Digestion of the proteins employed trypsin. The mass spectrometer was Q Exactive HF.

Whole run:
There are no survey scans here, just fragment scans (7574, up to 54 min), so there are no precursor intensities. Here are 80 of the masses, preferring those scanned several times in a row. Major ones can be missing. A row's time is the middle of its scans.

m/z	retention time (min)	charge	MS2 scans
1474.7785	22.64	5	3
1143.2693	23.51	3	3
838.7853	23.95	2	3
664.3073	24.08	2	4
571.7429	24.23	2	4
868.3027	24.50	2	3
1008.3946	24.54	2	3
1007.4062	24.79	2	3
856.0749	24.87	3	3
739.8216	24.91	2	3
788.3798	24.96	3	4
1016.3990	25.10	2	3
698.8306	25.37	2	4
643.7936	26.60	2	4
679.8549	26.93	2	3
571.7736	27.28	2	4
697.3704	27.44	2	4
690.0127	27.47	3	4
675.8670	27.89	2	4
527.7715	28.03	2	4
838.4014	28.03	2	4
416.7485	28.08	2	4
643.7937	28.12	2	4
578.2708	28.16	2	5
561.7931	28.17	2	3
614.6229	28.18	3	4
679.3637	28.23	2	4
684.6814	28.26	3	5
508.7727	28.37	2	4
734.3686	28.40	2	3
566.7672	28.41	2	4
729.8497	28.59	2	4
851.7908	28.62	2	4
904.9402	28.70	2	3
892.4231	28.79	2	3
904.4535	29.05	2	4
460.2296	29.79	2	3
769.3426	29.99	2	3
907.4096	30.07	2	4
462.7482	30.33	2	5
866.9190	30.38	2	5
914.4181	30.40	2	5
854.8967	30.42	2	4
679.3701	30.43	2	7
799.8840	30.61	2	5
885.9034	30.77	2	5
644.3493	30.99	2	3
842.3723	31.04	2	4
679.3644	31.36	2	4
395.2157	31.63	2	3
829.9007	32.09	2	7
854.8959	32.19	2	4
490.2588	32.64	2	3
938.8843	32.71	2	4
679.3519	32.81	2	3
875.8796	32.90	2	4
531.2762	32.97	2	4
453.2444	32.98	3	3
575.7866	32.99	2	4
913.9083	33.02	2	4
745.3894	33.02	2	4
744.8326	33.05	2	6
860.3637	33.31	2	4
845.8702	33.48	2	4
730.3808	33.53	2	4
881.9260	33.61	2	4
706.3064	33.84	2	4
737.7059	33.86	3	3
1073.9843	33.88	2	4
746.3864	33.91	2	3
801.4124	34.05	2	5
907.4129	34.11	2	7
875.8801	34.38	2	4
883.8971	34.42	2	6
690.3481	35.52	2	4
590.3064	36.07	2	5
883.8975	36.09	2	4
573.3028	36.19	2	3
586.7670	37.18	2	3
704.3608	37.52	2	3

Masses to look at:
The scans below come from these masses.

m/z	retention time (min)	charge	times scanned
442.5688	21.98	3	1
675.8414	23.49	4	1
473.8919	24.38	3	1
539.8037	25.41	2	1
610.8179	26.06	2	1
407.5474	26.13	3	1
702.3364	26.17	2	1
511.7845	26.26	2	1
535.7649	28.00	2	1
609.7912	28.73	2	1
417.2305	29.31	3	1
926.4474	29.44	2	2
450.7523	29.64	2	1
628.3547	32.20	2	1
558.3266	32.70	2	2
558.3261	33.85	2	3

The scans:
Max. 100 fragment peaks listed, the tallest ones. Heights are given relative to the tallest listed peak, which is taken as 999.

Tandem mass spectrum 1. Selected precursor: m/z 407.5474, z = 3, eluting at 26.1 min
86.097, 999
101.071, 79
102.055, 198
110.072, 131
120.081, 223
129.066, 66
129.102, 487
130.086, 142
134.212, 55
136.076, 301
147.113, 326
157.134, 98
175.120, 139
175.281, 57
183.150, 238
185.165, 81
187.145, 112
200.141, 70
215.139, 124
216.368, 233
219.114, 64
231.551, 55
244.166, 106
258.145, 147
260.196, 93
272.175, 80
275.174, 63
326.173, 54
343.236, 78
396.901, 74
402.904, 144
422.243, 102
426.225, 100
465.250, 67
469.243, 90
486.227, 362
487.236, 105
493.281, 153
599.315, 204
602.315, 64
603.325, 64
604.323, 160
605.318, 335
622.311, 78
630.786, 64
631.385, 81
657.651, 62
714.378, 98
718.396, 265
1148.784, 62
Top candidate: AREELEAFQK
Probability: 99%
Interpreted peaks: y1 (147.113) | y2 (275.174) | y3 (422.243) | y4 (493.281) | y5 (622.311) | b4 (486.227) | b5 (599.315) | y1-H2O (129.102) | y1-NH3 (130.086) | y2-NH3 (258.145) | imm. L/I (86.097) | imm. Q (101.071) | imm. E (102.055) | imm. F (120.081)

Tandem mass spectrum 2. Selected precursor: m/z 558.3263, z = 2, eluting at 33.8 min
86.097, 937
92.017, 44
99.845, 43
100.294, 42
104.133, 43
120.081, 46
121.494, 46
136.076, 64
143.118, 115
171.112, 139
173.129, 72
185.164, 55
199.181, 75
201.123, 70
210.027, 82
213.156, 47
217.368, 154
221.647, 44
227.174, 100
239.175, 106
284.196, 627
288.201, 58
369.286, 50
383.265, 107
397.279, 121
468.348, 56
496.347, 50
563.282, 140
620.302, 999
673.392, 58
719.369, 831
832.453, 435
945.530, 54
Top candidate: AVIVLTQSER
Probability: 90%
Interpreted peaks: y5 (620.302) | y7 (832.453) | y8 (945.530) | b2 (171.112) | b3 (284.196) | b4 (383.265) | b5 (496.347) | a2 (143.118) | imm. L/I (86.097)

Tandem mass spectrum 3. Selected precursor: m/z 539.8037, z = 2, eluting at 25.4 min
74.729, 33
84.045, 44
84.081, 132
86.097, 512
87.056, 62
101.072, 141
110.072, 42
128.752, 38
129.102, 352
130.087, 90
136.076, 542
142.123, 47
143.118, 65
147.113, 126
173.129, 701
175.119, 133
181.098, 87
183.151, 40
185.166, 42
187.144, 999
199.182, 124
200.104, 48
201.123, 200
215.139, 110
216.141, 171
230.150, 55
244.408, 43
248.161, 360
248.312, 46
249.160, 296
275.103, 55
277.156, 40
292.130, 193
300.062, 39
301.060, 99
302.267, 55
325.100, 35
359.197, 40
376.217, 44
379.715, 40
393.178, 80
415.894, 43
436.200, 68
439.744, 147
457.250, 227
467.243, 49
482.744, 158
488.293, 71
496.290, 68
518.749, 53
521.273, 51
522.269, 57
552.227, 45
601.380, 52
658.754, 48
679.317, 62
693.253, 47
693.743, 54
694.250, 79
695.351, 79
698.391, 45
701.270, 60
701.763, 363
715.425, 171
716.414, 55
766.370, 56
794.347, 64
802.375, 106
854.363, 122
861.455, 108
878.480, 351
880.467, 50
Top candidate: SLYNLGGAKR
Probability: 90%
Interpreted peaks: y1 (175.119) | y5 (488.293) | y6 (601.380) | y7 (715.425) | y8 (878.480) | y8 2+ (439.744) | y9 2+ (496.290) | b2 (201.123) | y7-NH3 (698.391) | y8-NH3 (861.455) | a2 (173.129) | imm. K-NH3 (84.081) | imm. L/I (86.097) | imm. N (87.056) | imm. Y (136.076)

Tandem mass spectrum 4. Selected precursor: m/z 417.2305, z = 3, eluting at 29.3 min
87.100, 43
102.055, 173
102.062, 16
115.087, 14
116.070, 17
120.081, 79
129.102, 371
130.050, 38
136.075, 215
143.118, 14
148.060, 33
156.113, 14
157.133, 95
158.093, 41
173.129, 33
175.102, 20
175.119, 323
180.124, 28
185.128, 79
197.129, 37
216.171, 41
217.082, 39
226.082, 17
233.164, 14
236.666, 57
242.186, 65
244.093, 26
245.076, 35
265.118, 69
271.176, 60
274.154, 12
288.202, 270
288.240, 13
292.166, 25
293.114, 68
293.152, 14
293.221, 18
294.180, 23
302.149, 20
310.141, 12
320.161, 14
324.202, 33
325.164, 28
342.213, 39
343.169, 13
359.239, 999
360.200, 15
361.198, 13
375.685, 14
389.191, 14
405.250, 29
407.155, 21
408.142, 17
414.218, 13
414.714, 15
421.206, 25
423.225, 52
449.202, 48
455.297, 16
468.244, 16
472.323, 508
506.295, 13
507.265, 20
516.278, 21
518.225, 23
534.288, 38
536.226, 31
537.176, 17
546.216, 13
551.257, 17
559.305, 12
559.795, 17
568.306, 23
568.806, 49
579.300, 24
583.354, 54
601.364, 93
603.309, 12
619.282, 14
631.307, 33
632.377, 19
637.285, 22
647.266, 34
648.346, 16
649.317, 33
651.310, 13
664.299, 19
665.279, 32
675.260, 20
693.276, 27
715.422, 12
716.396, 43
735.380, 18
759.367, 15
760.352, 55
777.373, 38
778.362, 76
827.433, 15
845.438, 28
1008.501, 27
Top candidate: RIYC[Carbamidomethyl]NALALR
Probability: 30%
Interpreted peaks: y1 (175.119) | y2 (288.202) | y3 (359.239) | y3 2+ (180.124) | y4 (472.323) | y4 2+ (236.666) | b6 (778.362) | y1-NH3 (158.093) | y2-NH3 (271.176) | y3-NH3 (342.213) | y4-NH3 (455.297) | b6-H2O (760.352) | internal-AL-CO (157.133) | internal-AL (185.128) | imm. Y (136.075)

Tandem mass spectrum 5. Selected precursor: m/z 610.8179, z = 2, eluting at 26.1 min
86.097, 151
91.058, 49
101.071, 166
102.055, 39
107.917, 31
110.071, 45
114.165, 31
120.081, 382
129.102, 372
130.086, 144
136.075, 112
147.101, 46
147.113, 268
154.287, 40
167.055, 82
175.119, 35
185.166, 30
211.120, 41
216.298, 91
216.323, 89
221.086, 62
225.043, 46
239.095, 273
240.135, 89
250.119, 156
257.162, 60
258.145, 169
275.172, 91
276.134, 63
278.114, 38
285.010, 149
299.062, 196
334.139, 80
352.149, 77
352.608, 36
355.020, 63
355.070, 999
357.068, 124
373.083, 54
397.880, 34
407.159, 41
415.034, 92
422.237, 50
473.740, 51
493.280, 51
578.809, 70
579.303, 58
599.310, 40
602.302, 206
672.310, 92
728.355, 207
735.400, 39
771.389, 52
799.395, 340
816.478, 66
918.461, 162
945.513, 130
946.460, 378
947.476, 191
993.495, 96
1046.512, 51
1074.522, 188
The same neutral mass as scan 1, at another charge and at about the same time. Recurring here: that scan's b5, y1, y2, y3 and y4.
Top candidate: AREELEAFQK
Probability: 99%
Interpreted peaks: y1 (147.113) | y2 (275.172) | y3 (422.237) | y4 (493.280) | y6 (735.400) | y8 (993.495) | b5 (599.310) | b6 (728.355) | b7 (799.395) | b8 (946.460) | b8 2+ (473.740) | b9 (1074.522) | y1-H2O (129.102) | y1-NH3 (130.086) | y2-H2O (257.162) | y2-NH3 (258.145) | b2-NH3 (211.120) | precursor-NH3 2+ (602.302) | imm. L/I (86.097) | imm. Q (101.071) | imm. E (102.055) | imm. F (120.081)

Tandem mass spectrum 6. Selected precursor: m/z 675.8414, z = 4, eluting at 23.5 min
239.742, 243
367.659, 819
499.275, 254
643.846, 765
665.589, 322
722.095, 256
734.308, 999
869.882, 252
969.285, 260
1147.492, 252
Top candidate: none found

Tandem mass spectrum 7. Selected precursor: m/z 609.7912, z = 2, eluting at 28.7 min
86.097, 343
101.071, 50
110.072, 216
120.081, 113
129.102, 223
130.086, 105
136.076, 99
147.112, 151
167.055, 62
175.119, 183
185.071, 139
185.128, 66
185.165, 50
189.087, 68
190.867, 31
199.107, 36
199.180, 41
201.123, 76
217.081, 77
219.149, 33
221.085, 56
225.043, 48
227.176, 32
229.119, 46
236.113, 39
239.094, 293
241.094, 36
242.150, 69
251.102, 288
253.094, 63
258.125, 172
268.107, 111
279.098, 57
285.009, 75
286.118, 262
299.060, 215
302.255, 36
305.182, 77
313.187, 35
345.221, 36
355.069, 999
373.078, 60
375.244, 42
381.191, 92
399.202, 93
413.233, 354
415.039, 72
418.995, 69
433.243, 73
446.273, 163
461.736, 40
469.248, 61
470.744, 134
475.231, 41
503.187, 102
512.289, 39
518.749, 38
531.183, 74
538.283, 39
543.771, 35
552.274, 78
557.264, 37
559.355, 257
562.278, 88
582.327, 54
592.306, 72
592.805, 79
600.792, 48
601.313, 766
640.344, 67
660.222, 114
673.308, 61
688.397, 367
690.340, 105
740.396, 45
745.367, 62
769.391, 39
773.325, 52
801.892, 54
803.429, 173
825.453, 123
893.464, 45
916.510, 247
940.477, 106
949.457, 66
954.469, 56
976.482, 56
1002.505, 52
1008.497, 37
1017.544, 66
Top candidate: DYDHEITGLR
Probability: 99%
Interpreted peaks: y1 (175.119) | y3 (345.221) | y4 (446.273) | y5 (559.355) | y6 (688.397) | y7 (825.453) | y7 2+ (413.233) | y8 (940.477) | y8 2+ (470.744) | y9 2+ (552.274) | b2 (279.098) | b4 (531.183) | b5 (660.222) | b6 (773.325) | y8-H2O 2+ (461.736) | y9-NH3 2+ (543.771) | a2 (251.102) | a4 (503.187) | precursor-H2O 2+ (600.792) | imm. L/I (86.097) | imm. H (110.072) | imm. Y (136.076)

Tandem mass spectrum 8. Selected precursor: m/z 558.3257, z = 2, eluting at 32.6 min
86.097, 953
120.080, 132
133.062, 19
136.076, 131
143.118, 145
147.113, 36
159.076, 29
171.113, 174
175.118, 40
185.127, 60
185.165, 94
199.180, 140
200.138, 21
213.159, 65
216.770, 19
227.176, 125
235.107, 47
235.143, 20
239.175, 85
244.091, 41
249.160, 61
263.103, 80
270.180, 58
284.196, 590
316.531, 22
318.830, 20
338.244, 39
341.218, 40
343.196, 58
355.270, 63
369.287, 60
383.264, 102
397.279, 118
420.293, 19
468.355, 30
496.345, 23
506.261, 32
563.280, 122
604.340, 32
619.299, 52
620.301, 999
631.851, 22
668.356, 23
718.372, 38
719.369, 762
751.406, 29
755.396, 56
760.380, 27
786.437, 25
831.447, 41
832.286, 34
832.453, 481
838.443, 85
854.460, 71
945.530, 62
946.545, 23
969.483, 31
The same precursor as scan 2. Shared peaks include scan 2's b2, b3, b4, b5, y5, y7 and y8.
Top candidate: AVIVLTQSER
Probability: 95%
Interpreted peaks: y1 (175.118) | y5 (620.301) | y7 (832.453) | y8 (945.530) | b2 (171.113) | b3 (284.196) | b4 (383.264) | b5 (496.345) | a2 (143.118) | a4 (355.270) | a5 (468.355) | internal-VI-CO (185.165) | internal-VI (213.159) | internal-LTQ (343.196) | imm. L/I (86.097)

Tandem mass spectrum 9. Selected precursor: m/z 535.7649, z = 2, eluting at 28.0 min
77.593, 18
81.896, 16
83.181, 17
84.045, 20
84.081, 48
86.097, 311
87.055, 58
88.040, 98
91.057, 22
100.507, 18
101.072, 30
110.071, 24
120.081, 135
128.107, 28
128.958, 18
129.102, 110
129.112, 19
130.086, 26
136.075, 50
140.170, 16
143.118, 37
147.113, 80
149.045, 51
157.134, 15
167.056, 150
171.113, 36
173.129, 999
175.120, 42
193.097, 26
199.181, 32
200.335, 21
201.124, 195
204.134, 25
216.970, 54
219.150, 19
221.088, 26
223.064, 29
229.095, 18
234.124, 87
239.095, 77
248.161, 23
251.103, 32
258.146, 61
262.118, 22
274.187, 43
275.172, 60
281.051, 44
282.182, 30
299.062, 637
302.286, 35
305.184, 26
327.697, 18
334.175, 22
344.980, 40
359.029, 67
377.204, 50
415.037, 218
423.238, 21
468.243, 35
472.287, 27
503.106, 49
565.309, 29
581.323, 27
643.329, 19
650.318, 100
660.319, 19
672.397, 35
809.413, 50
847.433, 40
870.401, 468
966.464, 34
Top candidate: SIGYLC[Carbamidomethyl]TEK
Probability: 40%
Interpreted peaks: y1 (147.113) | y3 (377.204) | y5 (650.318) | y7 (870.401) | b2 (201.124) | b3 (258.146) | y1-H2O (129.102) | y1-NH3 (130.086) | y8-NH3 (966.464) | a2 (173.129) | internal-IG-CO (143.118) | internal-IG (171.113) | internal-IGY (334.175) | imm. E-H2O (84.045) | imm. K-NH3 (84.081) | imm. L/I (86.097) | imm. Y (136.075)

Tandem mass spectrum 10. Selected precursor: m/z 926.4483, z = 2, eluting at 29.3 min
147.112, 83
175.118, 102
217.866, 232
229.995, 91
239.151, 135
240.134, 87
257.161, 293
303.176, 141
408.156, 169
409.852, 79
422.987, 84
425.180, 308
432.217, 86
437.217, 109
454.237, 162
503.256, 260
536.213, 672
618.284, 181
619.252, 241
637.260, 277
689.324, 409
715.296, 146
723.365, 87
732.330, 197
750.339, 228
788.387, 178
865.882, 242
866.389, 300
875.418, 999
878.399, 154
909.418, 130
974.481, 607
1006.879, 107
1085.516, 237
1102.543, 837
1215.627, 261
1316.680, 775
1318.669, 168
Top candidate: KQC[Trioxidation]QTLQVSVADAEQR
Probability: 90%
Interpreted peaks: y1 (175.118) | y2 (303.176) | y3 (432.217) | y4 (503.256) | y5 (618.284) | y6 (689.324) | y7 (788.387) | y8 (875.418) | y9 (974.481) | y10 (1102.543) | y11 (1215.627) | y12 (1316.680) | b2 (257.161) | b3 (408.156) | b4 (536.213) | b5 (637.260) | b6 (750.339) | b7 (878.399) | y10-NH3 (1085.516) | b2-H2O (239.151) | b2-NH3 (240.134) | b5-H2O (619.252) | b6-H2O (732.330)

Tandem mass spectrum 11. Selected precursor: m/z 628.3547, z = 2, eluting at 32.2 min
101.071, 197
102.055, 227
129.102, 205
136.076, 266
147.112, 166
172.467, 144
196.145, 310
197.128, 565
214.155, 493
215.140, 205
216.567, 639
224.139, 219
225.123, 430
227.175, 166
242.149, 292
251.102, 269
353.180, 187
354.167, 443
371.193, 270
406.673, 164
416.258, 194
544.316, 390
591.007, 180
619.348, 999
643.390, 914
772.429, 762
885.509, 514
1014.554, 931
Top candidate: QLELEVQQLR
Probability: 99%
Interpreted peaks: y3 (416.258) | y4 (544.316) | y5 (643.390) | y6 (772.429) | y7 (885.509) | y8 (1014.554) | b2 (242.149) | b3 (371.193) | b2-H2O (224.139) | b2-NH3 (225.123) | b3-H2O (353.180) | b3-NH3 (354.167) | a1 (101.071) | a2 (214.155) | precursor-H2O 2+ (619.348) | imm. E (102.055)

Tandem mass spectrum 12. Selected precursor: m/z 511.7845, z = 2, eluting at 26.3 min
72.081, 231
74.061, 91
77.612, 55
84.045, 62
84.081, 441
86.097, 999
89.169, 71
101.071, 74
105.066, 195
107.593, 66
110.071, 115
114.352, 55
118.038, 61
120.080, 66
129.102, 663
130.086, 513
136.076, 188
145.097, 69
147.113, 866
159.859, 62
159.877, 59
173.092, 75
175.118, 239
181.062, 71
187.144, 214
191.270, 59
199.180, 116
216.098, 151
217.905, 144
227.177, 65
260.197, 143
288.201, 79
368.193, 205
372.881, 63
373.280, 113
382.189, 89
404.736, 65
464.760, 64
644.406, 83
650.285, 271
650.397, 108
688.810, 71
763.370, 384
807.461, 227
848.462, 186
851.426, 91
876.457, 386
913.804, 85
Top candidate: SQYRDLLK
Probability: 98%
Interpreted peaks: y1 (147.113) | y2 (260.197) | y3 (373.280) | y5 (644.406) | y6 (807.461) | b2 (216.098) | b5 (650.285) | b6 (763.370) | b6 2+ (382.189) | b7 (876.457) | y1-H2O (129.102) | y1-NH3 (130.086) | a7 (848.462) | internal-LL-CO (199.180) | internal-LL (227.177) | imm. Q-NH3 (84.045) | imm. K-NH3 (84.081) | imm. L/I (86.097) | imm. Q (101.071) | imm. Y (136.076)

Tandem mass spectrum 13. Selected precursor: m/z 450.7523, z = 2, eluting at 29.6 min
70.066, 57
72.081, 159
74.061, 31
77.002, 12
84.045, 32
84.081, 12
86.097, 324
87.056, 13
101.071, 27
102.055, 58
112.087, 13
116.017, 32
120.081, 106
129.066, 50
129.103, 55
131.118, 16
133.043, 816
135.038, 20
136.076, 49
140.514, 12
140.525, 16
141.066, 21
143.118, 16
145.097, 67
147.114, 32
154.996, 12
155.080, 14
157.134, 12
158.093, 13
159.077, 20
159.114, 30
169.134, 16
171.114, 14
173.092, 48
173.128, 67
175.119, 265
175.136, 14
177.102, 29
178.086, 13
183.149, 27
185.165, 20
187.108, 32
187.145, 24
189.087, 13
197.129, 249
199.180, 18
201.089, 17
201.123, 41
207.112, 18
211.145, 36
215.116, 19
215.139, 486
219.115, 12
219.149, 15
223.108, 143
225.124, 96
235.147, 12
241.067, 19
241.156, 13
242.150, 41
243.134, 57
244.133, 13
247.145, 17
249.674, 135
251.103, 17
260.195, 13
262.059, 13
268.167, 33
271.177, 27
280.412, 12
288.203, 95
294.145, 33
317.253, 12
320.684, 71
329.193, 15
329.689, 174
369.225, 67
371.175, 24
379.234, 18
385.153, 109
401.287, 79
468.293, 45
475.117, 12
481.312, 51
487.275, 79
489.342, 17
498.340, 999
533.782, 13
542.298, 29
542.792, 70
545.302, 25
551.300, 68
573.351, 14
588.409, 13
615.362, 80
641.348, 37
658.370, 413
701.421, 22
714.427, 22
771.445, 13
Top candidate: EIC[Carbamidomethyl]PLIR
Probability: 99%
Interpreted peaks: y1 (175.119) | y2 (288.203) | y3 (401.287) | y4 (498.340) | y4 2+ (249.674) | y5 (658.370) | y5 2+ (329.689) | b2 (243.134) | y1-NH3 (158.093) | y2-NH3 (271.177) | y4-NH3 (481.312) | y5-NH3 (641.348) | b2-H2O (225.124) | b3-H2O (385.153) | a1 (102.055) | a2 (215.139) | internal-PL-CO (183.149) | internal-PL (211.145) | internal-IC[Carbamidomethyl]P (371.175) | imm. P (70.066) | imm. E-H2O (84.045) | imm. L/I (86.097) | imm. R-NH3 (112.087) | imm. C(cam) (133.043)

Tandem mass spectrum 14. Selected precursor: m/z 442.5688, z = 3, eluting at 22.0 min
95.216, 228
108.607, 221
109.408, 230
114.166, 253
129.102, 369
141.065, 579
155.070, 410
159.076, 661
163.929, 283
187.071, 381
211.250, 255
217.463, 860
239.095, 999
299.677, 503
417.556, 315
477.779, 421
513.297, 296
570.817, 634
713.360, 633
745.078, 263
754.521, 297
Top candidate: GENALKDAHSKR
Probability: 90%
Interpreted peaks: y5 2+ (299.677) | y6 (713.360) | y8 2+ (477.779) | y9 2+ (513.297) | b2 (187.071) | a2 (159.076)

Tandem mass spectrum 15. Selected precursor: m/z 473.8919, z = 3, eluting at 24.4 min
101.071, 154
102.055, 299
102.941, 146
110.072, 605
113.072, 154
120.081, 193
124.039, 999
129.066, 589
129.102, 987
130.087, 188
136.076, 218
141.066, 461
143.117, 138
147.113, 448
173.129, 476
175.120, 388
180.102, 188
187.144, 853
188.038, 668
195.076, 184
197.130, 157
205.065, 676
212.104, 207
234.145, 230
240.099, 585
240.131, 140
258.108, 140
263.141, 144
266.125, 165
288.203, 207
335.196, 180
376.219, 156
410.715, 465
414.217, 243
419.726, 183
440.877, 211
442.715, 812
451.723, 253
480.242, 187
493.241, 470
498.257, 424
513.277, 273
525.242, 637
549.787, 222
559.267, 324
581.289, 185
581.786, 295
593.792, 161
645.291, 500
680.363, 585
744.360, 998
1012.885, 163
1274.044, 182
Top candidate: EQIM[Oxidation]M[Oxidation]LEHTQK
Probability: 99%
Interpreted peaks: y1 (147.113) | y3 (376.219) | y4 (513.277) | y7 2+ (451.723) | y8 2+ (525.242) | y9 2+ (581.786) | b2 (258.108) | y1-H2O (129.102) | y1-NH3 (130.087) | y3-NH3 2+ (180.102) | y7-CH4SO 2+ (419.726) | y7-H2O 2+ (442.715) | y8-CH4SO 2+ (493.241) | y9-CH4SO 2+ (549.787) | b2-H2O (240.099) | a1 (102.055) | imm. Q (101.071) | imm. H (110.072)

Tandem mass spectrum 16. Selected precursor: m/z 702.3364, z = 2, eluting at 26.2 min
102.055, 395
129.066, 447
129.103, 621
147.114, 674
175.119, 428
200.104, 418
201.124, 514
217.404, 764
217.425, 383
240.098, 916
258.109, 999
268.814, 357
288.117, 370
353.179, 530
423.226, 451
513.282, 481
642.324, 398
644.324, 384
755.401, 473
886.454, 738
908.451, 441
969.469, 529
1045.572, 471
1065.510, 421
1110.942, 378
Relative to scan 15, this peptide measures about 16.00 Da lighter. The peaks in common include scan 15's b2, y1 and y4.
Top candidate: EQIM[Oxidation]MLEHTQK
Probability: 98%
Interpreted peaks: y1 (147.114) | y4 (513.282) | y5 (642.324) | y6 (755.401) | y7 (886.454) | b2 (258.109) | y1-H2O (129.103) | b2-H2O (240.098) | b9-CH4SO (1065.510) | a1 (102.055)

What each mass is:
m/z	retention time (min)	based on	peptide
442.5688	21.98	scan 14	GENALKDAHSKR
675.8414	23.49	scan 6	unassigned
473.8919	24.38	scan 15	EQIM[Oxidation]M[Oxidation]LEHTQK
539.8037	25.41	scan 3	SLYNLGGAKR
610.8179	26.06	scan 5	AREELEAFQK
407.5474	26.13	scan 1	AREELEAFQK
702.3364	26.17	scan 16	EQIM[Oxidation]MLEHTQK
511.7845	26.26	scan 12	SQYRDLLK
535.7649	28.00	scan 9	SIGYLC[Carbamidomethyl]TEK (only a guess)
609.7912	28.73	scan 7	DYDHEITGLR
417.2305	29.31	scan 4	RIYC[Carbamidomethyl]NALALR (only a guess)
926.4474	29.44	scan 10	KQC[Trioxidation]QTLQVSVADAEQR
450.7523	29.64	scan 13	EIC[Carbamidomethyl]PLIR
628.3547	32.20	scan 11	QLELEVQQLR
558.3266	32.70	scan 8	AVIVLTQSER
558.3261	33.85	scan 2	AVIVLTQSER